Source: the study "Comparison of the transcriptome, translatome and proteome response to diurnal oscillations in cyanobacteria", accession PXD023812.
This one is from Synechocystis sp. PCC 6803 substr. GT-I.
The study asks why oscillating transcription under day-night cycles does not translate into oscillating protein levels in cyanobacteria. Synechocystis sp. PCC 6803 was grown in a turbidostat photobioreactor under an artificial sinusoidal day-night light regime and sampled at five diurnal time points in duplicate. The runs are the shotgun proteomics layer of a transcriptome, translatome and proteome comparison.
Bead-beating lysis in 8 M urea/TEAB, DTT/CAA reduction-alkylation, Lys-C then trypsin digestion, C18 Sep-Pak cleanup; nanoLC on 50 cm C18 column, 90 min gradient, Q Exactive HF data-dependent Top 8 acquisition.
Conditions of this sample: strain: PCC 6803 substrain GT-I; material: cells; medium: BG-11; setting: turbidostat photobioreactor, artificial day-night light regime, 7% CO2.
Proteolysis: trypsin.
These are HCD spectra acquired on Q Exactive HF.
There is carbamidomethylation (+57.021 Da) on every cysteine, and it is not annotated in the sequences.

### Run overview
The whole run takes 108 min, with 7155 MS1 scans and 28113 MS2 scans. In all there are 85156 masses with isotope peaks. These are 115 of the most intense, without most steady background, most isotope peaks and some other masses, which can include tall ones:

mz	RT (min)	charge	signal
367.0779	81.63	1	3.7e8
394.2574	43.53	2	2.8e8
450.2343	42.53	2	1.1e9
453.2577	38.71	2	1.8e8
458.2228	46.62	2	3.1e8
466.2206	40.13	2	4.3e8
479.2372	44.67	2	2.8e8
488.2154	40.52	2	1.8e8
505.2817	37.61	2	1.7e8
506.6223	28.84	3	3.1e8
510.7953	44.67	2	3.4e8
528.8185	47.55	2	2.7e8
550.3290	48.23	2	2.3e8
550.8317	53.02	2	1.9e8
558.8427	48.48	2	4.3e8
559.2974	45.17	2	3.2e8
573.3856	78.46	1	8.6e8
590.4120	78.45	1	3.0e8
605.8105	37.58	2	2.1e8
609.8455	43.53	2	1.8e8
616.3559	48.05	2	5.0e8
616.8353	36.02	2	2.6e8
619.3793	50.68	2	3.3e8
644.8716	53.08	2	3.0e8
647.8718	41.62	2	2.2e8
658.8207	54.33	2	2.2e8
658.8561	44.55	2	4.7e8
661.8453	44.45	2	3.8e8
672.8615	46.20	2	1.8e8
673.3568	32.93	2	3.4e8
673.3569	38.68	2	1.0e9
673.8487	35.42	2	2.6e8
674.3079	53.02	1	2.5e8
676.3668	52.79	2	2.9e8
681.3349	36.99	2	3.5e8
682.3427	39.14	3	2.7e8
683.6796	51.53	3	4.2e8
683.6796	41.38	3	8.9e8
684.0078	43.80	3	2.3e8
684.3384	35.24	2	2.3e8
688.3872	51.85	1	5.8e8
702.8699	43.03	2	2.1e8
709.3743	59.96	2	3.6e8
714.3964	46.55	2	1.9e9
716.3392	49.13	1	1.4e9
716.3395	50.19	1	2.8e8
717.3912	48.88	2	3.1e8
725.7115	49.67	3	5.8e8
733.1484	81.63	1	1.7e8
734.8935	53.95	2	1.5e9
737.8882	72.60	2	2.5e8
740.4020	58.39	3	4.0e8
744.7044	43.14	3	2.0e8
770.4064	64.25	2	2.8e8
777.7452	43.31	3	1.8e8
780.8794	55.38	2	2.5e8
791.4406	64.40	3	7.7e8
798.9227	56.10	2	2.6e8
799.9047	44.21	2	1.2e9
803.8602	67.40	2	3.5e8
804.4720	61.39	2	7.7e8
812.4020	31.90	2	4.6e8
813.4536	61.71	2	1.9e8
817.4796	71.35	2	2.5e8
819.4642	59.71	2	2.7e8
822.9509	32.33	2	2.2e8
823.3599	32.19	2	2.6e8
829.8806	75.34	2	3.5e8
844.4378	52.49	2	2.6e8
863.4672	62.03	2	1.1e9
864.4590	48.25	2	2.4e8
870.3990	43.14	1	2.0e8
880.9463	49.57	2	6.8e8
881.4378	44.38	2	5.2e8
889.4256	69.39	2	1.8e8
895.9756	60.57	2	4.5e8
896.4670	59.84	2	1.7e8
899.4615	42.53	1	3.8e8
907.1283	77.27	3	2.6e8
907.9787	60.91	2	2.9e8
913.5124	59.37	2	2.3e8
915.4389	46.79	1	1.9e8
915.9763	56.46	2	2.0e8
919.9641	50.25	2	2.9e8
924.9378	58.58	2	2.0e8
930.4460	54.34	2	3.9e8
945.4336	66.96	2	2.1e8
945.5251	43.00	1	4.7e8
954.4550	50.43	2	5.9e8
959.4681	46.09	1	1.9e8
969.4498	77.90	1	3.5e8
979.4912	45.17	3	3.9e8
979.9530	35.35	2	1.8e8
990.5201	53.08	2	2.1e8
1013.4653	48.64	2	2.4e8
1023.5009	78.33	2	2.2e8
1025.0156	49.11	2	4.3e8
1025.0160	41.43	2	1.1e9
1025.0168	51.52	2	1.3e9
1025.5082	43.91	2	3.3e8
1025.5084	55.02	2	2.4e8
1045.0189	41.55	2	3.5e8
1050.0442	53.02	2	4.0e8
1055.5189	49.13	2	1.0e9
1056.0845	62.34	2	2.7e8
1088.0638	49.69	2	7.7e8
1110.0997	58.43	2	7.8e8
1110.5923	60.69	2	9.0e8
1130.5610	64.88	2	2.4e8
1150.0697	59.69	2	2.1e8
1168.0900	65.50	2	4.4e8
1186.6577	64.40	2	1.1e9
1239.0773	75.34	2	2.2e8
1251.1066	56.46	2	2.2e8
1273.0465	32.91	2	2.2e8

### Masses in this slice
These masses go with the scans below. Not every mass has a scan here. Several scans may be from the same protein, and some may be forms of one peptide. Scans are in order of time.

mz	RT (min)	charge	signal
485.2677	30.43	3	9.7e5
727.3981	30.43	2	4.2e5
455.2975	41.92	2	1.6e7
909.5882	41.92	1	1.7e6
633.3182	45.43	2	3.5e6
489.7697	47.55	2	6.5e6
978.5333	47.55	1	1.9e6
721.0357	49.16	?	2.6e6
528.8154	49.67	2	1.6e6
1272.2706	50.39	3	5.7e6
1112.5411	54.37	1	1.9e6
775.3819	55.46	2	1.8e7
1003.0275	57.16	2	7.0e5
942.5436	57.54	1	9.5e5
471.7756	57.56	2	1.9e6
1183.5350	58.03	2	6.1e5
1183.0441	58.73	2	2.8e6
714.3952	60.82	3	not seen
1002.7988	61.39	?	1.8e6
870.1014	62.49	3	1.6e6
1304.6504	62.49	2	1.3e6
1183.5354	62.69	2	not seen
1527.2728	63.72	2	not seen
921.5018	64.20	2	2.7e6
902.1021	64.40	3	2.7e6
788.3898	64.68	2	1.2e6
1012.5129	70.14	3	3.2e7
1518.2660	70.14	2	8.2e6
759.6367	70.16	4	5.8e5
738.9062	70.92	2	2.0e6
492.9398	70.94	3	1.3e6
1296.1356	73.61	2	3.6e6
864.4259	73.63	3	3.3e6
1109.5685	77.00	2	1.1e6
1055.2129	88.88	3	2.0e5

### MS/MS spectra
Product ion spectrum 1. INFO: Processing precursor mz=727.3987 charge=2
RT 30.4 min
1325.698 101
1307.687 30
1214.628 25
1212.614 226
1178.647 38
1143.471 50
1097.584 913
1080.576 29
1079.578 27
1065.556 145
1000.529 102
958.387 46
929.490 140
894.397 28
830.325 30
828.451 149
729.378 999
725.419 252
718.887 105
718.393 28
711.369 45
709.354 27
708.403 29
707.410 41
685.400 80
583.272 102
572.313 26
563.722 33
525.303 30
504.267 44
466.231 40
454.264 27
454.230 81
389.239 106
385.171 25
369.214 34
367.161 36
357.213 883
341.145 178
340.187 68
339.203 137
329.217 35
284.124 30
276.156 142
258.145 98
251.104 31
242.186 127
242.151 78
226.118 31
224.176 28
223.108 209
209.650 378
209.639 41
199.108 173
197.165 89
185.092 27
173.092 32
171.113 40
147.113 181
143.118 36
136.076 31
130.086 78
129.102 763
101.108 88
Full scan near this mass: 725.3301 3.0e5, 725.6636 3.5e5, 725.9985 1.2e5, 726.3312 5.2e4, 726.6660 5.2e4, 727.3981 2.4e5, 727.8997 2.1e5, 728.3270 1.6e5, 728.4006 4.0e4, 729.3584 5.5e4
Peptide matches:
#1 KLDPATVPQDIEK, 0.99
Source protein: Transaldolase (tal, P72797)
Peak labels: a1 101.108 | y1-H2O 129.102 | y1-NH3 130.086 | y1 147.113 | int AT 173.092 | b2-H2O 224.176 | int PQ 226.118 | b2 242.186 | y2-H2O 258.145 | y2 276.156 | int DPA 284.124 | a3 329.217 | b3-H2O 339.203 | b3-NH3 340.187 | int PQD 341.145 | b3 357.213 | int PATV 369.214 | int DPAT 385.171 | y3 389.239 | int PQDI 454.230 | b4 454.264 | y4 504.267 | b5 525.303 | int PQDIE 583.272 | b7-H2O 707.410 | y6-H2O 711.369 | precursor-H2O^2 718.393 | precursor-NH3^2 718.887 | b7 725.419 | y6 729.378 | y7 828.451 | y8 929.490 | y9 1000.529 | b10 1065.556 | y10-H2O 1079.578 | y10-H2O+i 1080.576 | y10 1097.584 | b11 1178.647 | y11 1212.614 | b12 1307.687 | y12 1325.698
Probably co-isolated: GIAAGQGASCGFGM(+15.99)R/2 at m/z 728.33, with b2 171.113 | b3 242.151 | y7 830.325 | y9 958.387 | y11 1143.471

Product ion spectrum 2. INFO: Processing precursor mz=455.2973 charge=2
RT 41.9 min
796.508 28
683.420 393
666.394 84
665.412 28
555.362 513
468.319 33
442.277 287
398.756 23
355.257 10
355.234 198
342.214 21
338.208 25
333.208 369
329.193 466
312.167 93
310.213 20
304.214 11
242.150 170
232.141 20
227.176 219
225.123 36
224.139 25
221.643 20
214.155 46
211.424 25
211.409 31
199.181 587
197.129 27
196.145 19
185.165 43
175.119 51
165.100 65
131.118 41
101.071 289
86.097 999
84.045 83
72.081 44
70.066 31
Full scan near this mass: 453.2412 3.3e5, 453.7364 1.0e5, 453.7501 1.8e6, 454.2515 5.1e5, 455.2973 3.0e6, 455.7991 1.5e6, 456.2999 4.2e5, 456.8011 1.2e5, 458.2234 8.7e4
Peptide matches:
#1 ILQIIPGR, 0.99
Source protein: Transaldolase (tal, P72797)
Peak labels: imm. P 70.066 | imm. Q-NH3 84.045 | imm. L/I 86.097 | imm. Q 101.071 | y1 175.119 | a2 199.181 | int LQ-CO 214.155 | y4^2 221.643 | b2 227.176 | y2 232.141 | int LQ 242.150 | y3-NH3 312.167 | y3 329.193 | b3-NH3 338.208 | y6^2 342.214 | b3 355.234 | y7^2 398.756 | y4 442.277 | b4 468.319 | y5 555.362 | y6-NH3 666.394 | y6 683.420 | y7 796.508

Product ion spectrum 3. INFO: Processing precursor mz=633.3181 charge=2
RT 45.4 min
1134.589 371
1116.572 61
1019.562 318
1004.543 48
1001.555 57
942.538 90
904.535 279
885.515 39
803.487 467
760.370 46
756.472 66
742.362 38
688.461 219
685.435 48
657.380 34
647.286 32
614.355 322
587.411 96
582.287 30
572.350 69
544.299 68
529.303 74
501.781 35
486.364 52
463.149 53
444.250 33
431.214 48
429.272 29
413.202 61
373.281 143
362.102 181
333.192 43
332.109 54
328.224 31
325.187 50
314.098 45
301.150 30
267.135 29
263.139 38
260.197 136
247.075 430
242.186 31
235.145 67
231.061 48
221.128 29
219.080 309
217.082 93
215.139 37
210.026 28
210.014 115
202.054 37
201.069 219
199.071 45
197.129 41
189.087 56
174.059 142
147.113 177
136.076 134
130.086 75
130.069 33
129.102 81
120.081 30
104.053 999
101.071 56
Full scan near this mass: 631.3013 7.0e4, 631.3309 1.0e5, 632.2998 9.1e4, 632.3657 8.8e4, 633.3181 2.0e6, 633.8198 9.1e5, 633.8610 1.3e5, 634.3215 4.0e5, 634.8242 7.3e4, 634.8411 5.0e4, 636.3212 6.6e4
Peptide matches:
#1 MDDTN(+0.98)TTLLLK, 0.99
Source protein: Slr1600 protein (slr1600, P72985)
Peak labels: imm. M 104.053 | y1-H2O 129.102 | y1-NH3 130.086 | y1 147.113 | int DT-CO 189.087 | int TL-H2O 197.129 | int DT-H2O 199.071 | int TL 215.139 | int DT 217.082 | a2 219.080 | int DD 231.061 | y2-H2O 242.186 | b2 247.075 | y2 260.197 | int DDT-H2O 314.098 | int TLL 328.224 | int DDT 332.109 | b3 362.102 | y3 373.281 | int TTLL 429.272 | int N(+0.98)TTL 431.214 | b4 463.149 | y4 486.364 | y5 587.411 | y6 688.461 | y7 803.487 | y8 904.535 | y9-H2O 1001.555 | y9 1019.562 | y10-H2O 1116.572 | y10 1134.589

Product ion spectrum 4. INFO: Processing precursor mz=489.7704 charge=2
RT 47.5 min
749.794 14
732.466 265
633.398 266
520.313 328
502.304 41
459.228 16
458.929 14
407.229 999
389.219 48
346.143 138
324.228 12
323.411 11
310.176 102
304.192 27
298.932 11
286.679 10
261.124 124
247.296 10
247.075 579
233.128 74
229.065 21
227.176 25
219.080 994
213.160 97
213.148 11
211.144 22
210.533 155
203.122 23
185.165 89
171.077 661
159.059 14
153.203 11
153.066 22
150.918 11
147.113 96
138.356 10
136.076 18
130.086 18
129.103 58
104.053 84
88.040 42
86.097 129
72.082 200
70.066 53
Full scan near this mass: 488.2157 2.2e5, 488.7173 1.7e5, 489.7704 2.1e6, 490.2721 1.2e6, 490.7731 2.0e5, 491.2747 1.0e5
Peptide matches:
#1 DMVILPYK, 0.99
Source protein: Glucose-6-phosphate isomerase (pgi, P52983)
Peak labels: imm. P 70.066 | imm. V 72.082 | imm. L/I 86.097 | a1 88.040 | imm. M 104.053 | y1-H2O 129.103 | y1-NH3 130.086 | imm. Y 136.076 | y1 147.113 | int VI-CO 185.165 | int LP 211.144 | int VI 213.160 | a2 219.080 | int IL 227.176 | b2-H2O 229.065 | int PY-CO 233.128 | b2 247.075 | int PY 261.124 | y2 310.176 | int ILP 324.228 | b3 346.143 | y3-H2O 389.219 | y3 407.229 | b4 459.228 | y4-H2O 502.304 | y4 520.313 | y5 633.398 | y6 732.466

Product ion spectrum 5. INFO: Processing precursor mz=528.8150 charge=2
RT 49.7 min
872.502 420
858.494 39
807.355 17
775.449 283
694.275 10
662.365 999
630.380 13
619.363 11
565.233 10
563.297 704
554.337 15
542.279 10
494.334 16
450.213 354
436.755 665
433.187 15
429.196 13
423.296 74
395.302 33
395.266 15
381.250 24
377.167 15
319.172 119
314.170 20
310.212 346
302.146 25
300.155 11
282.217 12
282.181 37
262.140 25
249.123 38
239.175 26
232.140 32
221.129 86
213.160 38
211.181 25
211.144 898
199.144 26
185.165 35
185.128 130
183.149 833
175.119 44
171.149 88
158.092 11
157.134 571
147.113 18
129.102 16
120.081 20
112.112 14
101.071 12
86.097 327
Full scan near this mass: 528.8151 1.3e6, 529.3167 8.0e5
Peptide matches:
#1 AIPLVLMSGR, 0.99
Source protein: CheY subfamily (slr2024, P73243)
Peak labels: imm. L/I 86.097 | a2 157.134 | y1-NH3 158.092 | y1 175.119 | int IP-CO 183.149 | b2 185.128 | int LV-CO 185.165 | int IP 211.144 | int LV 213.160 | y2 232.140 | b3 282.181 | y3-NH3 302.146 | int PLV 310.212 | y3 319.172 | b4 395.266 | int IPLV 423.296 | y4-NH3 433.187 | y8^2 436.755 | y4 450.213 | b5 494.334 | int PLVLM 554.337 | y5 563.297 | y6 662.365 | y7 775.449 | y8 872.502

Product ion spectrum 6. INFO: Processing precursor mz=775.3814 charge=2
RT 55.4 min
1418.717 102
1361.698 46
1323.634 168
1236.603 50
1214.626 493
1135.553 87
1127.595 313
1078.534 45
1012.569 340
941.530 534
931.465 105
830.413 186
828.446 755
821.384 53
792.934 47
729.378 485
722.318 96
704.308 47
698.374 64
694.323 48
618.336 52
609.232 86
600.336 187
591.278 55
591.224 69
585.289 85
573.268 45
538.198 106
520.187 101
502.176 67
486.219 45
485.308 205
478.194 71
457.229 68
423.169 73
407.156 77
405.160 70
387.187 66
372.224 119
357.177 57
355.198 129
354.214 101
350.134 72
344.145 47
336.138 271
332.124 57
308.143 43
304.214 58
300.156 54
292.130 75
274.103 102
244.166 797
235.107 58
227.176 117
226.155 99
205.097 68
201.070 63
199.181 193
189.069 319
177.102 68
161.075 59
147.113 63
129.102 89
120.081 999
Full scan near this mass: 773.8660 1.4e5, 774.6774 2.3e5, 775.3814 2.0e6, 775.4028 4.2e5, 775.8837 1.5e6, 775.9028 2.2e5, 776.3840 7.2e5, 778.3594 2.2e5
Peptide matches:
#1 MGFSDALVEDLQPK, 0.99
Source protein: Glucose-6-phosphate isomerase (pgi, P52983)
Peak labels: imm. F 120.081 | y1-H2O 129.102 | y1 147.113 | a2 161.075 | int GF-CO 177.102 | b2 189.069 | int GF 205.097 | y2-H2O 226.155 | int FS 235.107 | y2 244.166 | int SDA 274.103 | int GFS 292.130 | int DAL 300.156 | a3 308.143 | int FSD-H2O 332.124 | b3 336.138 | int VED 344.145 | int FSD 350.134 | y3-H2O 354.214 | y3-NH3 355.198 | int DLQ 357.177 | y3 372.224 | int SDAL 387.187 | b4-H2O 405.160 | int GFSD 407.156 | b4 423.169 | int LVED 457.229 | y4 485.308 | int EDLQ 486.219 | b5-H2O 520.187 | b5 538.198 | b6-H2O 591.224 | y5 600.336 | b6 609.232 | a7 694.323 | b7-H2O 704.308 | b7 722.318 | y6 729.378 | b8 821.384 | y7 828.446 | y8 941.530 | y9 1012.569 | y10 1127.595 | y11 1214.626 | y12 1361.698 | y13 1418.717
Probably co-isolated: ILSTGFTPDWSLGR/2 at m/z 775.40, with b2 227.176 | y5 618.336 | y7 830.413 | y8 931.465 | y9 1078.534 | y10 1135.553 | y11 1236.603 | y12 1323.634

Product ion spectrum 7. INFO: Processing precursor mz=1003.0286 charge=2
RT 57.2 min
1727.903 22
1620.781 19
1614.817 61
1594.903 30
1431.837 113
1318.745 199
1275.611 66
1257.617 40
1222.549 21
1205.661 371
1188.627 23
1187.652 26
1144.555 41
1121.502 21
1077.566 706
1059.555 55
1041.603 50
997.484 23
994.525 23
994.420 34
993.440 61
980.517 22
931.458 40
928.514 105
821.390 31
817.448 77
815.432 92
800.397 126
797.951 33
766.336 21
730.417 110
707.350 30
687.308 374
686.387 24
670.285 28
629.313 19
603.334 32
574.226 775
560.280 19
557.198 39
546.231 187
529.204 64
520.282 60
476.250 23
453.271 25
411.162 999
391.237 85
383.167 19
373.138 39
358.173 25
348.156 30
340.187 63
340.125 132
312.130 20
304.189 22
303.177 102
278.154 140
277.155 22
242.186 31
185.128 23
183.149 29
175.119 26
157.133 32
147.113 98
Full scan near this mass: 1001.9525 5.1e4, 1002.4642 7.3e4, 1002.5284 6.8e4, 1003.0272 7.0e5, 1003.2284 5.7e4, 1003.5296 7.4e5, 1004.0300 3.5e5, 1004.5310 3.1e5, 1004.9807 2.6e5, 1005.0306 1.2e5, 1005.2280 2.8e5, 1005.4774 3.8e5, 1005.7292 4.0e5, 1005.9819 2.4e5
Peptide matches:
#1 (-17.03)-QGGNAYLIKPYSPIELMK, 0.99
Source protein: CheY subfamily (sll1292, P73175)
Peak labels: y1 147.113 | int IK 242.186 | int YL 277.155 | y2 278.154 | a4 312.130 | b4 340.125 | int PIE 340.187 | int PYS 348.156 | a5 383.167 | y3 391.237 | b5 411.162 | int PIEL 453.271 | int KPYS 476.250 | y4 520.282 | a6 546.231 | b6-NH3 557.198 | b6 574.226 | y10^2 603.334 | b12-H2O^2 629.313 | b7-NH3 670.285 | b7 687.308 | y6 730.417 | y13^2 797.951 | b8 800.397 | y7 817.448 | y8 980.517 | y9-H2O 1059.555 | y9 1077.566 | y10-H2O 1187.652 | y10 1205.661 | b12-H2O 1257.617 | y11 1318.745 | y12 1431.837 | y13 1594.903 | b15 1614.817 | b16 1727.903

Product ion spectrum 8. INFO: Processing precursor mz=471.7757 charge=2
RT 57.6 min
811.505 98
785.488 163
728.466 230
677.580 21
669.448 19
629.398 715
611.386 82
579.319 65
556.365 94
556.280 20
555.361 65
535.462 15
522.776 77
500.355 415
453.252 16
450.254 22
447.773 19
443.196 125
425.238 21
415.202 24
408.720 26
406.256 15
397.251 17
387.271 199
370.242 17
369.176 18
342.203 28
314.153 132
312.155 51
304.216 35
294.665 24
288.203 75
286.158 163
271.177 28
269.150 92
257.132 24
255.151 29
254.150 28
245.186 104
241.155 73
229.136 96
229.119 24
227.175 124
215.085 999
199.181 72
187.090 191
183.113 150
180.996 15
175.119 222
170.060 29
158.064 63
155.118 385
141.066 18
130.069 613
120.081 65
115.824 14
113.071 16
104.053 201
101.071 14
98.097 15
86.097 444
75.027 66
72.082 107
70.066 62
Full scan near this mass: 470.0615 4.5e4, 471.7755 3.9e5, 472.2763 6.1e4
Peptide matches:
#1 (+26.02)-MGVELVLR, 0.90
Source protein: Slr1600 protein (slr1600, P72985)
Peak labels: imm. V 72.082 | imm. L/I 86.097 | imm. M 104.053 | a1 130.069 | b1 158.064 | y1 175.119 | a2 187.090 | b2 215.085 | int VE 229.119 | y2-NH3 271.177 | a3 286.158 | y2 288.203 | b3 314.153 | int VEL 342.203 | y3-NH3 370.242 | y3 387.271 | a4 415.202 | b4 443.196 | y4 500.355 | b5 556.280 | y5-H2O 611.386 | y5 629.398 | y6 728.466 | y7 785.488

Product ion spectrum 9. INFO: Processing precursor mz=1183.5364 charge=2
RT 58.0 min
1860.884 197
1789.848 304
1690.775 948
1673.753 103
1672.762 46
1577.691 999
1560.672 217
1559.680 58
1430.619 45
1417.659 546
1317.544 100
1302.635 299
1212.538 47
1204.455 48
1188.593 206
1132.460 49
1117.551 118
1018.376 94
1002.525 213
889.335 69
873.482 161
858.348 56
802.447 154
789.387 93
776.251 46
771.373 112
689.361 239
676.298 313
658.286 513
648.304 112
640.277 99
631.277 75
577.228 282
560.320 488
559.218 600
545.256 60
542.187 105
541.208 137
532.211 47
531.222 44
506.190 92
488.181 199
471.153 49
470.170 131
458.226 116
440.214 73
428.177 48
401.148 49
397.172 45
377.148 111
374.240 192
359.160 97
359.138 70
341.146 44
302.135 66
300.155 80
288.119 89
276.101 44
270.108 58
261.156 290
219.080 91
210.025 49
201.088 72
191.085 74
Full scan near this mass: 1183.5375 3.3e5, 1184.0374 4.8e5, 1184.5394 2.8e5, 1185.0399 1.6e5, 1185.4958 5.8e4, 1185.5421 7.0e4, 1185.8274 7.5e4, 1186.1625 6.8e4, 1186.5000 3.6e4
Peptide matches:
#1 SMGTEAVICN(+0.98)NADEALEWLNK, 0.90
#2 SMGTEAVICNN(+0.98)ADEALEWLNK, 0.05
Positional isomers that this scan does not fully resolve.
Source protein: CheY subfamily (sll1292, P73175)
Peak labels (best match): a2 191.085 | int EA 201.088 | b2 219.080 | y2 261.156 | int GTE-H2O 270.108 | b3 276.101 | int GTE 288.119 | int EAV 300.155 | int TEA 302.135 | b4-H2O 359.138 | y3 374.240 | b4 377.148 | b5-H2O 488.181 | b5 506.190 | b6-H2O 559.218 | y4 560.320 | b6 577.228 | a7 648.304 | b7-H2O 658.286 | b7 676.298 | y5 689.361 | b8-H2O 771.373 | b8 789.387 | y6 802.447 | y7 873.482 | y8 1002.525 | y9 1117.551 | y10 1188.593 | y11 1302.635 | y12 1417.659 | y13-H2O 1559.680 | y13-NH3 1560.672 | y13 1577.691 | y14-H2O 1672.762 | y14-NH3 1673.753 | y14 1690.775 | y15 1789.848 | y16 1860.884

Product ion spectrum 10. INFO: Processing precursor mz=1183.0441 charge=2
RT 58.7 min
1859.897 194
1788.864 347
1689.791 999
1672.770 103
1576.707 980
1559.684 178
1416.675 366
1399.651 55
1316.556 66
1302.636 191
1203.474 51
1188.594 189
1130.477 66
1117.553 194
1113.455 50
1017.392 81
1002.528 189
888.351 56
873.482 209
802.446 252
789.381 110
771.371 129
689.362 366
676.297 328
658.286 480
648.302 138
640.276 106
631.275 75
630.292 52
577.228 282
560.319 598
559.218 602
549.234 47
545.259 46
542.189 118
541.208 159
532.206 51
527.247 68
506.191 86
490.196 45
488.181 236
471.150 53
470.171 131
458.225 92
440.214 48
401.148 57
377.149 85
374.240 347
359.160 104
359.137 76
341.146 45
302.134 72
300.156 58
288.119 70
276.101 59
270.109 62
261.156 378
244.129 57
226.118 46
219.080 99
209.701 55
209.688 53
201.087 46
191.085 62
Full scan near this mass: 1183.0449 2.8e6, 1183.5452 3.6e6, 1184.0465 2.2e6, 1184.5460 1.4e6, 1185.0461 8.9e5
Against scan 9, this peptide measures about 0.98 Da lighter. Recurring here: that scan's y4, y5, y6, y7, y8, y9, y10 and y11. Shifted by that mass: scan 9's y12 to 1416.675, y13 to 1576.707, y14 to 1689.791, y15 to 1788.864, y16 to 1859.897.
Peptide matches:
#1 SMGTEAVICNNADEALEWLNK, 0.99
Source protein: CheY subfamily (sll1292, P73175)
Peak labels: a2 191.085 | int EA 201.087 | b2 219.080 | y2-NH3 244.129 | y2 261.156 | int GTE-H2O 270.109 | b3 276.101 | int GTE 288.119 | int EAV 300.156 | int TEA 302.134 | b4-H2O 359.137 | y3 374.240 | b4 377.149 | b5-H2O 488.181 | b5 506.191 | a6 549.234 | b6-H2O 559.218 | y4 560.319 | b6 577.228 | a7 648.302 | b7-H2O 658.286 | b7 676.297 | y5 689.362 | b8-H2O 771.371 | b8 789.381 | y6 802.446 | y7 873.482 | y8 1002.528 | y9 1117.553 | y10 1188.594 | y11 1302.636 | y12-NH3 1399.651 | y12 1416.675 | y13-NH3 1559.684 | y13 1576.707 | y14-NH3 1672.770 | y14 1689.791 | y15 1788.864 | y16 1859.897

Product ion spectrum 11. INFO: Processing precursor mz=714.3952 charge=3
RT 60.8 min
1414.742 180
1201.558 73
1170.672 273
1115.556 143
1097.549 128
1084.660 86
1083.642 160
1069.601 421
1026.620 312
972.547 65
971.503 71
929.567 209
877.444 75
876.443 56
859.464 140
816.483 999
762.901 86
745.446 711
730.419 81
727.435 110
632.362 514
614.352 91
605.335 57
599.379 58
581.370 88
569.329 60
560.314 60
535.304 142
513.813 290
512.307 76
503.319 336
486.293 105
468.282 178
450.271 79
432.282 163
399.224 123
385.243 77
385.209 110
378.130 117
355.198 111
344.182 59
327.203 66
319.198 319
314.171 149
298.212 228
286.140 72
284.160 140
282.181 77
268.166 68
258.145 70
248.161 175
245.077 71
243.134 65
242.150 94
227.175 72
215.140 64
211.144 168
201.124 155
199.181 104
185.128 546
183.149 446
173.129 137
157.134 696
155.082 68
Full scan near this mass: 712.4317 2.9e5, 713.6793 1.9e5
Peptide matches:
#1 AILSTLQN(+0.98)ESGPIALEALATK, 0.95
Source protein: Glucose-6-phosphate isomerase (pgi, P52983)
Peak labels: int GP 155.082 | a2 157.134 | int LS-CO 173.129 | int PI-CO 183.149 | b2 185.128 | int IL-CO 199.181 | int LS 201.124 | int PI 211.144 | int TL 215.140 | int IL 227.175 | int LQ 242.150 | int LE 243.134 | int N(+0.98)E 245.077 | y2 248.161 | int GPI 268.166 | int PIA 282.181 | b3 298.212 | int ALE 314.171 | y3 319.198 | int SGPI 355.198 | int ALEA 385.209 | b4 385.243 | y4 432.282 | b5-H2O 468.282 | b5 486.293 | y5 503.319 | y10^2 513.813 | b6-H2O 581.370 | b6 599.379 | y6-H2O 614.352 | y6 632.362 | b7 727.435 | y7 745.446 | y15-H2O^2 762.901 | y8 816.483 | y9 929.567 | b9 971.503 | y10 1026.620 | y11 1083.642 | b11-H2O 1097.549 | b11 1115.556 | y12 1170.672 | y14 1414.742

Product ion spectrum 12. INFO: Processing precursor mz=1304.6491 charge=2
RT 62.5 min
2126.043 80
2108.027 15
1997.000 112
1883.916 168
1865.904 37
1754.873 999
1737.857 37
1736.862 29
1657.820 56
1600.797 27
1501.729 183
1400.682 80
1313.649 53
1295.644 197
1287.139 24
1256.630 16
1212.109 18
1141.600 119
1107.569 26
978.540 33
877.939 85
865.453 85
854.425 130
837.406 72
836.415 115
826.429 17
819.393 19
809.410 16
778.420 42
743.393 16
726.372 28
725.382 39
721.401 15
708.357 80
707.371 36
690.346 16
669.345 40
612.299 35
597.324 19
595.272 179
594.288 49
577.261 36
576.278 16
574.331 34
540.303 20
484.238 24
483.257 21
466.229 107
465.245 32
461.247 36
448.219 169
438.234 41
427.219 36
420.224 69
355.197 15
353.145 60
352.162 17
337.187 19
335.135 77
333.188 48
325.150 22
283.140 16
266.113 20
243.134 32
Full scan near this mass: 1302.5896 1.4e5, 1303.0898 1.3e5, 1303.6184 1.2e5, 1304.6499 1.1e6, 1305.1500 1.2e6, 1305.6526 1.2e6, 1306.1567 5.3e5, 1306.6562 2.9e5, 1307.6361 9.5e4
Peptide matches:
#1 QGPSLELEPGVTSGDYLSGFLQGTR, 0.99
Source protein: Glucose-6-phosphate isomerase (pgi, P52983)
Peak labels: int LE 243.134 | b3-NH3 266.113 | b3 283.140 | y3 333.188 | b4-H2O 352.162 | b4-NH3 353.145 | int GPSL 355.197 | int PSLE 427.219 | y4 461.247 | b5-H2O 465.245 | b5-NH3 466.229 | b5 483.257 | int PSLEL 540.303 | y5 574.331 | b6-H2O 594.288 | b6-NH3 595.272 | b6 612.299 | int PSLELE 669.345 | b7-H2O 707.371 | b7-NH3 708.357 | y6 721.401 | b7 725.382 | y7 778.420 | a8 826.429 | b8-H2O 836.415 | b8-NH3 837.406 | b8 854.425 | y8 865.453 | y17^2 877.939 | y9 978.540 | b11 1107.569 | y10 1141.600 | y23^2 1212.109 | y11 1256.630 | b13 1295.644 | y12 1313.649 | y13 1400.682 | y14 1501.729 | y15 1600.797 | y16 1657.820 | y17-H2O 1736.862 | y17-NH3 1737.857 | y17 1754.873 | y18-H2O 1865.904 | y18 1883.916 | y19 1997.000 | y20-H2O 2108.027 | y20 2126.043

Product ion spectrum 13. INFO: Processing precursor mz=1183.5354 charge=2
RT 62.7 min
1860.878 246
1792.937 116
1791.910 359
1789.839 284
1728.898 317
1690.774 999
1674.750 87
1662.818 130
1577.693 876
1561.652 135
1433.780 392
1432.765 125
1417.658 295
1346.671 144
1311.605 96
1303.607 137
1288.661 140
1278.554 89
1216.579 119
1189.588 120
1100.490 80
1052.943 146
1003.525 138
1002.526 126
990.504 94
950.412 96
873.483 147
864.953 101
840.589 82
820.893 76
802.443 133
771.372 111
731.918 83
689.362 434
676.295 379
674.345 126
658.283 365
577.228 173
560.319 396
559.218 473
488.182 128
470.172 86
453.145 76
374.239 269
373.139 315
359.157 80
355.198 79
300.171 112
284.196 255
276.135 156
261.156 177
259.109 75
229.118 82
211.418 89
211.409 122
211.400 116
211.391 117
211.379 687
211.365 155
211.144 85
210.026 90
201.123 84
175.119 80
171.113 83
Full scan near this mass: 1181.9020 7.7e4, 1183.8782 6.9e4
Same precursor as scan 9, but 5 min later. A modification may sit on another residue here, which would move the fragments between the two sites. Recurring here: scan 9's y6, y7, y8, y12, y13, y14, y15 and y16.
Peptide matches:
#1 SMGTEAVICNN(+0.98)ADEALEWLNK, 0.60
#2 SMGTEAVICN(+0.98)NADEALEWLNK, 0.05
Positional isomers that this scan does not fully resolve.
Source protein: CheY subfamily (sll1292, P73175), if the peptide is right
Peak labels (best match): int AV 171.113 | y2 261.156 | int AVI 284.196 | int WL 300.171 | int GTEA 359.157 | y3 374.239 | b5-H2O 488.182 | b6-H2O 559.218 | y4 560.319 | b6 577.228 | b7-H2O 658.283 | b7 676.295 | y5 689.362 | b8-H2O 771.372 | y6 802.443 | y7 873.483 | y8 1002.526 | y8+i 1003.525 | y11 1303.607 | y12 1417.658 | y13 1577.693 | y14 1690.774 | y15 1789.839 | y16 1860.878

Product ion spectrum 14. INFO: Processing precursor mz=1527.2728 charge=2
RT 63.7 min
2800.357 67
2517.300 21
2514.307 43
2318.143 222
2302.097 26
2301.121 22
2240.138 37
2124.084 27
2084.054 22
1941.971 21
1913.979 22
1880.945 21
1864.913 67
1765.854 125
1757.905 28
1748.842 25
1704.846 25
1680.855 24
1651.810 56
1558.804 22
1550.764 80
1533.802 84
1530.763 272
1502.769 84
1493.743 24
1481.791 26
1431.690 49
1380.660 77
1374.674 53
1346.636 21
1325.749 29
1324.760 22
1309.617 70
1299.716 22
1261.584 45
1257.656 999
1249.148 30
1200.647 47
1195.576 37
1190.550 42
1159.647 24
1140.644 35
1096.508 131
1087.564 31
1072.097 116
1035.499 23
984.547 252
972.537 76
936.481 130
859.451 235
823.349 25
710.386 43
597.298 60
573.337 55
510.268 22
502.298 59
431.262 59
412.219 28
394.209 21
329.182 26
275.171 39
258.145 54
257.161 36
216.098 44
Peptide matches:
#1 DSTTNPSLITAAAQM(+15.99)PQYQEIVDSTLLK picked at isotope +2, 0.55
#2 TYSTNLSQQEIYDITRSDWILGHRR picked at isotope +1, 0.15
The evidence is split between these peptides.
Source protein: Transaldolase (tal, P72797), if the peptide is right
Peak labels (best match): y13 1533.802 | y14 1680.855

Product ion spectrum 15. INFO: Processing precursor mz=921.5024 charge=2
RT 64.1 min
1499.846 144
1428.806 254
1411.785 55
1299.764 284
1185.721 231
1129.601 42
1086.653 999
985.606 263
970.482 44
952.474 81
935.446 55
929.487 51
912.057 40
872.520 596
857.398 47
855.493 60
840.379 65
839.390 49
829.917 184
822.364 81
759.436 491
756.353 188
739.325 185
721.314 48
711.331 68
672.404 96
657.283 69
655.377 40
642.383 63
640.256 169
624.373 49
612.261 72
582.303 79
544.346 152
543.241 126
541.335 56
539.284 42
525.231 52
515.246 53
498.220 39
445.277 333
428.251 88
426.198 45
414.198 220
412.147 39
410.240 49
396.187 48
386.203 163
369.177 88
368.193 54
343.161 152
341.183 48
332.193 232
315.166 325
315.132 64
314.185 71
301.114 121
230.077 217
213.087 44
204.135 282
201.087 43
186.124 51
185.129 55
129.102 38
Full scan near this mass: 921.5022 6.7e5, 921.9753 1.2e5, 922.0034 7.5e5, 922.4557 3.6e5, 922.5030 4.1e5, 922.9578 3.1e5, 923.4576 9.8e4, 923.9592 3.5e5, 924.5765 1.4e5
Peptide matches:
#1 GGDLAENVTILSQVLQGK, 0.99
Source protein: Anthranilate phosphoribosyltransferase (trpD, P73617)
Peak labels: y1-H2O 129.102 | int LA 185.129 | y2-H2O 186.124 | int AE 201.087 | y2 204.135 | b3 230.077 | y3-H2O 314.185 | int AEN 315.132 | y3-NH3 315.166 | y3 332.193 | b4 343.161 | a5 386.203 | b5-H2O 396.187 | b5 414.198 | y4-NH3 428.251 | y4 445.277 | a6 515.246 | b6-H2O 525.231 | b6 543.241 | y5 544.346 | b7-NH3 640.256 | y6-NH3 655.377 | b7 657.283 | y6 672.404 | b8-NH3 739.325 | b8 756.353 | y7 759.436 | b9-H2O 839.390 | b9-NH3 840.379 | y8-NH3 855.493 | b9 857.398 | y8 872.520 | b10-H2O 952.474 | b10 970.482 | y9 985.606 | y10 1086.653 | y11 1185.721 | y12 1299.764 | y13-NH3 1411.785 | y13 1428.806 | y14 1499.846

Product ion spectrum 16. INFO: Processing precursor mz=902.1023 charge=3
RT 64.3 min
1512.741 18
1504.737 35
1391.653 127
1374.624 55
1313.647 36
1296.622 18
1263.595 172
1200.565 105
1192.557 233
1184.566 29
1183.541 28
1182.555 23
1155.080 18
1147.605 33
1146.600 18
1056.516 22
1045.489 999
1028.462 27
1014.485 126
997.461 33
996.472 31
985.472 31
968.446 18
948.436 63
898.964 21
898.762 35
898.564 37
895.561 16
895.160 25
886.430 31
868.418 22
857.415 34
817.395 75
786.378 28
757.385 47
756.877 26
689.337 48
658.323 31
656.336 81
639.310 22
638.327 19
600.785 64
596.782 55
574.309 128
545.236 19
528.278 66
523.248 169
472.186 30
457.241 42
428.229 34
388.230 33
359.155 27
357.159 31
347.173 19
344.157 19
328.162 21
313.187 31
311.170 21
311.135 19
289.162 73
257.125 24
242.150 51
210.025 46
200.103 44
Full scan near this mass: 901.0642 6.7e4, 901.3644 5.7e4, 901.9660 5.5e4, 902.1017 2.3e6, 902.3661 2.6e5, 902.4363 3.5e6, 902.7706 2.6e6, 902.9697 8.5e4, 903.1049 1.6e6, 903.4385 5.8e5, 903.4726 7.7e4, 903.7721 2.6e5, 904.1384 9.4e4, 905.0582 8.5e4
Peptide matches:
#1 LSQQAQTEQWLQAFPMQDWVGGR, 0.99
Source protein: Glucose-6-phosphate isomerase (pgi, P52983)
Peak labels: int QA 200.103 | int LQ 242.150 | int QQ 257.125 | y3 289.162 | b3-H2O 311.170 | int LQA 313.187 | int QQA 328.162 | int SQQ 344.157 | int QAF 347.173 | int PMQ 357.159 | int QTE 359.155 | y4 388.230 | int QWL 428.229 | b4 457.241 | int PMQD 472.186 | y9^2 523.248 | b5 528.278 | int TEQW 545.236 | y5 574.309 | y10^2 596.782 | b6-H2O 638.327 | b6-NH3 639.310 | b6 656.336 | y6 689.337 | b7 757.385 | y7 817.395 | b8-H2O 868.418 | b8 886.430 | y8 948.436 | b9-H2O 996.472 | b9-NH3 997.461 | b9 1014.485 | y9-NH3 1028.462 | y9 1045.489 | b10-H2O 1182.555 | b10-NH3 1183.541 | y10 1192.557 | b10 1200.565 | y11 1263.595 | b11-NH3 1296.622 | b11 1313.647 | y12-NH3 1374.624 | y12 1391.653 | y13 1504.737 | b13 1512.741

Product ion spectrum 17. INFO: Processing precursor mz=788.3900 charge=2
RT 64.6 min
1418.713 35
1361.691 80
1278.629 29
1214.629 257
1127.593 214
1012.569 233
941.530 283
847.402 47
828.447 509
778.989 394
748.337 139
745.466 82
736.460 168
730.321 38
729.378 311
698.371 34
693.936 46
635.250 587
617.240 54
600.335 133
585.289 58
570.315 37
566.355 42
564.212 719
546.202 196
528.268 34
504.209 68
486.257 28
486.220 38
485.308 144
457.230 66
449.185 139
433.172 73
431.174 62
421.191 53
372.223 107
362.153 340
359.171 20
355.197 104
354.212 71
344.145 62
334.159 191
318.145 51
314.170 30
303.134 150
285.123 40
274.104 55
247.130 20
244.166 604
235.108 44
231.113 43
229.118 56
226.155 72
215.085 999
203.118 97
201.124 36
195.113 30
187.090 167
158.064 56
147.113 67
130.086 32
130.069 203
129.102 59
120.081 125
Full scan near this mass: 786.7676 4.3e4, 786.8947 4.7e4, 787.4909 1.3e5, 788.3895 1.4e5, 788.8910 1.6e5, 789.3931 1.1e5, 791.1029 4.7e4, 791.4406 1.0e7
Compared with scan 6, this peptide measures about 26.02 Da heavier. Shared peaks include that scan's y6, y7, y8, y9, y10, y11, y12 and y13. Shifted by that mass: scan 6's b2 to 215.085, b3 to 362.153, b4 to 449.185, b5 to 564.212, b6 to 635.250.
Peptide matches:
#1 (+26.02)-MGFSDALVEDLQPK, 0.85
Source protein: Glucose-6-phosphate isomerase (pgi, P52983)
Peak labels: imm. F 120.081 | y1-H2O 129.102 | a1 130.069 | y1-NH3 130.086 | y1 147.113 | b1 158.064 | a2 187.090 | int VE-CO 201.124 | b2 215.085 | y2-H2O 226.155 | int VE 229.118 | int FS 235.108 | y2 244.166 | int SDA 274.104 | a3 334.159 | b3-H2O 344.145 | y3-H2O 354.212 | y3-NH3 355.197 | b3 362.153 | y3 372.223 | a4 421.191 | b4-H2O 431.174 | b4 449.185 | int LVED 457.230 | y4 485.308 | int EDLQ 486.220 | b5-H2O 546.202 | b5 564.212 | y5 600.335 | b6-H2O 617.240 | b6 635.250 | y6 729.378 | b7-H2O 730.321 | b7 748.337 | y7 828.447 | b8 847.402 | y8 941.530 | y9 1012.569 | y10 1127.593 | y11 1214.629 | y12 1361.691 | y13 1418.713

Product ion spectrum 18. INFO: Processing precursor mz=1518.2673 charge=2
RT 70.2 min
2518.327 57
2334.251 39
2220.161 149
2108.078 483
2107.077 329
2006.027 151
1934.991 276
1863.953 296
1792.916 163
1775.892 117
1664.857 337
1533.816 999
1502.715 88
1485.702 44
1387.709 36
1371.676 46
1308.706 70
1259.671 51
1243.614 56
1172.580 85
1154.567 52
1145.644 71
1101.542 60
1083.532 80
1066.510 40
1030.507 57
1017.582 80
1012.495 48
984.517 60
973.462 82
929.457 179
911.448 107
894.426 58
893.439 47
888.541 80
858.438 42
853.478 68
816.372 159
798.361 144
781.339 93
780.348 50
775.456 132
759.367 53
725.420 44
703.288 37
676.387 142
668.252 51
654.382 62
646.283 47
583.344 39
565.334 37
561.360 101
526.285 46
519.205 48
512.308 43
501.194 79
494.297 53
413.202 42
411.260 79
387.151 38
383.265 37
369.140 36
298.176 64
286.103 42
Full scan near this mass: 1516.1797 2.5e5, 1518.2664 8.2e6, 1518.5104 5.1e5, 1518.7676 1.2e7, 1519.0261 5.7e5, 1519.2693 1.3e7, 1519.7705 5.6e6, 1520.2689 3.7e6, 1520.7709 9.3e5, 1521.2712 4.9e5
Peptide matches:
#1 DSTTNPSLITAAAQMPQYQEIVDSTLLK, 0.99
Source protein: Transaldolase (tal, P72797)
Peak labels: b3-H2O 286.103 | int PSL 298.176 | b4-H2O 387.151 | int PSLI 411.260 | b5-H2O 501.194 | int PSLIT 512.308 | b5 519.205 | y5 561.360 | int PSLITA 583.344 | int PQYQE 646.283 | y6 676.387 | b7 703.288 | int PQYQEI 759.367 | y7 775.456 | b8-H2O 798.361 | b8 816.372 | y8 888.541 | b9-H2O 911.448 | b9 929.457 | b10-H2O 1012.495 | y9 1017.582 | b10 1030.507 | b11-H2O 1083.532 | b11 1101.542 | y10 1145.644 | b12-H2O 1154.567 | b12 1172.580 | b13 1243.614 | y11 1308.706 | b14 1371.676 | b15-NH3 1485.702 | b15 1502.715 | y13 1533.816 | y14 1664.857 | y15-NH3 1775.892 | y15 1792.916 | y16 1863.953 | y17 1934.991 | y18 2006.027 | y19 2107.077 | y19+i 2108.078 | y20 2220.161

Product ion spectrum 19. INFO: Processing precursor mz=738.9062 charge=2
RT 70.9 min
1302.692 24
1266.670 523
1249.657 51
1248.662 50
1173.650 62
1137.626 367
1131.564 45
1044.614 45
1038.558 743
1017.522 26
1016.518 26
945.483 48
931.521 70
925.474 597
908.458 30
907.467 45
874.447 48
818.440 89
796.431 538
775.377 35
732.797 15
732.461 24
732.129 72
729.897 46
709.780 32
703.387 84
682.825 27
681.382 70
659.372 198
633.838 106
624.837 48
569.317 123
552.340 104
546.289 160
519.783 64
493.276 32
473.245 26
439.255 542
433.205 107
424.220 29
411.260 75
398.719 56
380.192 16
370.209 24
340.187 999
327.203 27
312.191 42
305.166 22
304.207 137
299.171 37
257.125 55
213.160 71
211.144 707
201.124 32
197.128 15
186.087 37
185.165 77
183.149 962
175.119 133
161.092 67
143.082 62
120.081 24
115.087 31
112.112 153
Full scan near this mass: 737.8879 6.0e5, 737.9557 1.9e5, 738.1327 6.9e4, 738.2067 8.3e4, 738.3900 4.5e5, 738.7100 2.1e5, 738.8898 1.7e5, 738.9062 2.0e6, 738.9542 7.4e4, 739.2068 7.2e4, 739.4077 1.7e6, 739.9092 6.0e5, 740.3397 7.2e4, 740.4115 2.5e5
Peptide matches:
#1 (+26.02)-ALEVLEHLLEER, 0.30
Source protein: Transaldolase (tal, P72797), if the peptide is right
Peak labels: y1 175.119 | a2 183.149 | int VL-CO 185.165 | b2 211.144 | int VL 213.160 | a3 312.191 | b3 340.187 | int LEH 380.192 | y6^2 398.719 | a4 411.260 | y3 433.205 | b4 439.255 | int LEHL 493.276 | y8^2 519.783 | y4 546.289 | b5 552.340 | y9^2 569.317 | y10-H2O^2 624.837 | y10^2 633.838 | y5 659.372 | b6 681.382 | precursor-H2O^2 729.897 | y6 796.431 | b7 818.440 | y7-H2O 907.467 | y7 925.474 | b8 931.521 | y8 1038.558 | b9 1044.614 | y9 1137.626 | b10 1173.650 | y10-H2O 1248.662 | y10-H2O+i 1249.657 | y10 1266.670 | b11 1302.692

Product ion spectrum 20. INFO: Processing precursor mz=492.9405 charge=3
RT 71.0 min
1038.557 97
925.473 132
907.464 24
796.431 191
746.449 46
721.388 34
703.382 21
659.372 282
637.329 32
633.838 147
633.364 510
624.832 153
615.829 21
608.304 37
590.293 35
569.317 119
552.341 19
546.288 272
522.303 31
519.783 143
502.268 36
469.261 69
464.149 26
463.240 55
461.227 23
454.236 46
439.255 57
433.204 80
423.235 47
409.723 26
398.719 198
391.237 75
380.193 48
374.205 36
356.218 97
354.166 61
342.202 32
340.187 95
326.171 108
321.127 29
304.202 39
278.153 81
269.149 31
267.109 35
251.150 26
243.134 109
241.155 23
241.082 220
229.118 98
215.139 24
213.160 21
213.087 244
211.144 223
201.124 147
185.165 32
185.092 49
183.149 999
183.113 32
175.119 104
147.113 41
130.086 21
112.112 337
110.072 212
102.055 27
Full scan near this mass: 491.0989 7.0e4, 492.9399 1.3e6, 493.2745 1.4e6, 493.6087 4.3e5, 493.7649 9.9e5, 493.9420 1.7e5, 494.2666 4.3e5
Peptide matches:
#1 (+26.02)-ALEVLEHLLEER, 0.75
Source protein: Transaldolase (tal, P72797), if the peptide is right
Peak labels: imm. E 102.055 | imm. H 110.072 | y1 175.119 | a2 183.149 | int VL-CO 185.165 | int EV-CO 201.124 | b2 211.144 | int VL 213.160 | int LE-CO 215.139 | int EV 229.118 | int LE 243.134 | int HL 251.150 | int EH 267.109 | b3 340.187 | int LEV 342.202 | int LLE 356.218 | int LEH 380.193 | y6^2 398.719 | b7^2 409.723 | y3 433.204 | b4 439.255 | y7-H2O^2 454.236 | y7^2 463.240 | y8^2 519.783 | y4 546.288 | b5 552.341 | y9^2 569.317 | y10-H2O^2 624.832 | y10^2 633.838 | y5 659.372 | y6 796.431 | y7-H2O 907.464 | y7 925.473 | y8 1038.557

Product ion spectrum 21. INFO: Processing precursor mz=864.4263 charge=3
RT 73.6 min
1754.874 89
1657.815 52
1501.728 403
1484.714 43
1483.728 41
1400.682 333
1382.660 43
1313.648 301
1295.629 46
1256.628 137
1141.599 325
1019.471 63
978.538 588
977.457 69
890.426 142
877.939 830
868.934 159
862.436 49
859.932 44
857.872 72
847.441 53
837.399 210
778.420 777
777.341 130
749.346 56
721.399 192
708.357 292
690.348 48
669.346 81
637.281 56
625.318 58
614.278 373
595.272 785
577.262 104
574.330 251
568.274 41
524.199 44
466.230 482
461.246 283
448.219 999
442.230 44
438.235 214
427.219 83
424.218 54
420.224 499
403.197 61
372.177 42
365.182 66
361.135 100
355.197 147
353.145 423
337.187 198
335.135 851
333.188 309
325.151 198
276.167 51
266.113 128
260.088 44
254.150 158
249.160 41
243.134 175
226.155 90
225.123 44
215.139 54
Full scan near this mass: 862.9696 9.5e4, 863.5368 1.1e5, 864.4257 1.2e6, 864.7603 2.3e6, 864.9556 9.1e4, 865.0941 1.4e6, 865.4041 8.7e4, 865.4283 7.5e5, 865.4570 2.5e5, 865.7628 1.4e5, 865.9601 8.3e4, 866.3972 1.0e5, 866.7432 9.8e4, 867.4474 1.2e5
Relative to scan 12, this peptide measures about 17.03 Da lighter. Recurring here: that scan's y10, y11, y12, y13, y14, y16, y17 and y17^2. Shifted by that mass: scan 12's b3 to 266.113, b5 to 466.230, b6 to 595.272, b7 to 708.357, b8 to 837.399.
Peptide matches:
#1 (-17.03)-QGPSLELEPGVTSGDYLSGFLQGTR, 0.99
Source protein: Glucose-6-phosphate isomerase (pgi, P52983)
Peak labels: int LE-CO 215.139 | int LE-H2O 225.123 | int LE 243.134 | int PGV 254.150 | int SGD 260.088 | b3 266.113 | y2 276.167 | a4 325.151 | y3 333.188 | b4-H2O 335.135 | b4 353.145 | int GPSL 355.197 | int TSGD 361.135 | int ELE 372.177 | int PSLE 427.219 | a5 438.235 | int PGVTS 442.230 | b5-H2O 448.219 | y4 461.246 | b5 466.230 | y5 574.330 | b6-H2O 577.262 | b6 595.272 | int PSLELE 669.346 | b7-H2O 690.348 | b7 708.357 | y6 721.399 | y7 778.420 | b8 837.399 | y8-H2O 847.441 | y17-H2O^2 868.934 | y17^2 877.939 | y9 978.538 | y10 1141.599 | y11 1256.628 | y12-H2O 1295.629 | y12 1313.648 | y13-H2O 1382.660 | y13 1400.682 | y14-H2O 1483.728 | y14-NH3 1484.714 | y14 1501.728 | y16 1657.815 | y17 1754.874

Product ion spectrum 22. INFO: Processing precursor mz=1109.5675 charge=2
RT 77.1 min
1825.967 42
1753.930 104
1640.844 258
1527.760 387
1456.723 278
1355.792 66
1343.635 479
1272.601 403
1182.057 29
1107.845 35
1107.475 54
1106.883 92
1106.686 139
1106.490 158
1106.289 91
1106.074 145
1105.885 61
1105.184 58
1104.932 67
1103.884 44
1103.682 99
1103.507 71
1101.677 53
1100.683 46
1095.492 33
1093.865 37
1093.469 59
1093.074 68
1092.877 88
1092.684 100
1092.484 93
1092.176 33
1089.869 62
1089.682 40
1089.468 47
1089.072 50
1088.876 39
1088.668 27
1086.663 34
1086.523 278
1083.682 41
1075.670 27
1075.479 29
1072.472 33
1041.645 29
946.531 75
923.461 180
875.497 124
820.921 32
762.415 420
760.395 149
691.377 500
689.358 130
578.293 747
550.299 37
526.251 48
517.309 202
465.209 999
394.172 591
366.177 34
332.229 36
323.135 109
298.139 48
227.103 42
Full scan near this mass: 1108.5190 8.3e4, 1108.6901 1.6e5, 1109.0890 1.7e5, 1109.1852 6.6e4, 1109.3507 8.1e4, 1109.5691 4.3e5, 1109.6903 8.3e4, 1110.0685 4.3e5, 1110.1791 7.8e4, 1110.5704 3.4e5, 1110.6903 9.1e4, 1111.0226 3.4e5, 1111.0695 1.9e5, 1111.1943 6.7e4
Peptide matches:
#1 (-17.03)-QNPAALLALAWYYAGDGQGKK, 0.99
Source protein: Glucose-6-phosphate isomerase (pgi, P52983)
Peak labels: b3 323.135 | y3 332.229 | a4 366.177 | b4 394.172 | b5 465.209 | y5 517.309 | a6 550.299 | b6 578.293 | y7 689.358 | b7 691.377 | y8 760.395 | b8 762.415 | y15^2 820.921 | b9 875.497 | y9 923.461 | b10 946.531 | y10 1086.523 | y11 1272.601 | y12 1343.635 | y13 1456.723 | y14 1527.760 | y15 1640.844 | y16 1753.930

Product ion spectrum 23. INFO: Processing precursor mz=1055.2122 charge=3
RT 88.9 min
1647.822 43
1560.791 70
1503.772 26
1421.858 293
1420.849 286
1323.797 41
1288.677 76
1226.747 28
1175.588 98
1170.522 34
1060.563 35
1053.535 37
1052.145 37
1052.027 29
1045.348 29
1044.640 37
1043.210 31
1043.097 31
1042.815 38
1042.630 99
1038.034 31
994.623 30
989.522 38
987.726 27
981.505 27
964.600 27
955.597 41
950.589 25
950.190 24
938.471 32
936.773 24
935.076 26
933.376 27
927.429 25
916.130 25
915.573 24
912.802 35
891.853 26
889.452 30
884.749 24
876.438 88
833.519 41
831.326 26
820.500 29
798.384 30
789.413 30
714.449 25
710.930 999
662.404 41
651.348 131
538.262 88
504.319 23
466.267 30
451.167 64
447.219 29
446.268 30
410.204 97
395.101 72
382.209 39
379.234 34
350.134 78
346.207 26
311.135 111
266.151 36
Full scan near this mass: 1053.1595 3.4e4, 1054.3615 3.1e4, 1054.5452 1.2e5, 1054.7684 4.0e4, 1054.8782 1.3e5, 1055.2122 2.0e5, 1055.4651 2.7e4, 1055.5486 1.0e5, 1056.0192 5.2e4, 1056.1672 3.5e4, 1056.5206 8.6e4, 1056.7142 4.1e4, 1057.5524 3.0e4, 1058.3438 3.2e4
Peptide matches:
#1 Q(+0.98)QAVQLMEGWLDDDIPPALSGAILAAIQAK, 0.30
#2 QQAVQ(+0.98)LMEGWLDDDIPPALSGAILAAIQAK, 0.15
#3 QQ(+0.98)AVQLMEGWLDDDIPPALSGAILAAIQAK, 0.10
Source protein: Anthranilate phosphoribosyltransferase (trpD, P73617), if the peptide is right
Peak labels (best match): int PPA 266.151 | b3-H2O 311.135 | y3 346.207 | int IPPA 379.234 | b4-H2O 410.204 | int PPALS 466.267 | b5-H2O 538.262 | b6-H2O 651.348 | y14^2 662.404 | y15^2 710.930 | y7 714.449 | y10 955.597 | y11 1042.630 | y13 1226.747 | y14 1323.797 | y15 1420.849 | y15+i 1421.858

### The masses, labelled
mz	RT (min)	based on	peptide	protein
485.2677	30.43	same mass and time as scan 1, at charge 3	KLDPATVPQDIEK	tal
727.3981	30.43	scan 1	KLDPATVPQDIEK	tal
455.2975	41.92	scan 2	ILQIIPGR	tal
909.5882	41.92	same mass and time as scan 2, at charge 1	ILQIIPGR	tal
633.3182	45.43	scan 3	MDDTN(+0.98)TTLLLK	Slr1600 protein (P72985)
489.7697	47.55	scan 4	DMVILPYK	pgi
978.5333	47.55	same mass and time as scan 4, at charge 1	DMVILPYK	pgi
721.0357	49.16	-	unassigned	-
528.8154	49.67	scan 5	AIPLVLMSGR	CheY subfamily (P73243)
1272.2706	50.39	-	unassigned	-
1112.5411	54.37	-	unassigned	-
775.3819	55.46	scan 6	MGFSDALVEDLQPK	pgi
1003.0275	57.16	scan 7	(-17.03)-QGGNAYLIKPYSPIELMK	CheY subfamily (P73175)
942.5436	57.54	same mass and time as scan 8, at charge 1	(+26.02)-MGVELVLR	Slr1600 protein (P72985)
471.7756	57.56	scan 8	(+26.02)-MGVELVLR	Slr1600 protein (P72985)
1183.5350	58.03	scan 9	SMGTEAVICN(+0.98)NADEALEWLNK (site uncertain)	CheY subfamily (P73175)
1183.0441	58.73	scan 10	SMGTEAVICNNADEALEWLNK	CheY subfamily (P73175)
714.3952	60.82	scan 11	AILSTLQN(+0.98)ESGPIALEALATK	pgi
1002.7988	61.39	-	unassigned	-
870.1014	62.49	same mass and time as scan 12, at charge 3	QGPSLELEPGVTSGDYLSGFLQGTR	pgi
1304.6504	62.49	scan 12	QGPSLELEPGVTSGDYLSGFLQGTR	pgi
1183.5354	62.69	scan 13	SMGTEAVICNN(+0.98)ADEALEWLNK (uncertain)	CheY subfamily (P73175), if the peptide is right
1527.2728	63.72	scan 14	DSTTNPSLITAAAQM(+15.99)PQYQEIVDSTLLK picked at isotope +2 (uncertain)	tal, if the peptide is right
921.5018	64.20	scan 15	GGDLAENVTILSQVLQGK	trpD
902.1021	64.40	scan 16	LSQQAQTEQWLQAFPMQDWVGGR	pgi
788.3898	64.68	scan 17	(+26.02)-MGFSDALVEDLQPK	pgi
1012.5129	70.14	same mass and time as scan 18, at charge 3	DSTTNPSLITAAAQMPQYQEIVDSTLLK	tal
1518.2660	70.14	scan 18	DSTTNPSLITAAAQMPQYQEIVDSTLLK	tal
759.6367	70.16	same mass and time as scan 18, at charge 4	DSTTNPSLITAAAQMPQYQEIVDSTLLK	tal
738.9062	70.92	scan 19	(+26.02)-ALEVLEHLLEER (only a guess)	tal, if the peptide is right
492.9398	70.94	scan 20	(+26.02)-ALEVLEHLLEER (uncertain)	tal, if the peptide is right
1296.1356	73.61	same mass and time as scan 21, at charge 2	(-17.03)-QGPSLELEPGVTSGDYLSGFLQGTR	pgi
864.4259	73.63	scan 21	(-17.03)-QGPSLELEPGVTSGDYLSGFLQGTR	pgi
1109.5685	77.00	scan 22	(-17.03)-QNPAALLALAWYYAGDGQGKK	pgi
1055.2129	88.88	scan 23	Q(+0.98)QAVQLMEGWLDDDIPPALSGAILAAIQAK (only a guess)	trpD, if the peptide is right

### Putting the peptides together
- Scans 1, 2 and 18: 3 peptides of Transaldolase (tal, P72797). These scans cover residues 32-59, 89-96 and 265-277 of its 391 residues. Scans 14, 19 and 20 may belong here too.
- Scans 3 and 8: 2 peptides of Slr1600 protein (slr1600, P72985). These scans cover residues 1-11 and 131-138 of its 149 residues.
- Scans 4, 6, 11, 12, 16, 17, 21 and 22: 6 peptides of Glucose-6-phosphate isomerase (pgi, P52983). These scans cover residues 29-42, 218-240, 280-308, 378-402 and 469-489 of its 531 residues.
- Scans 7, 9 and 10: 2 peptides of CheY subfamily (sll1292, P73175). These scans cover residues 23-43 and 97-114 of its 121 residues. Scan 13 may belong here too.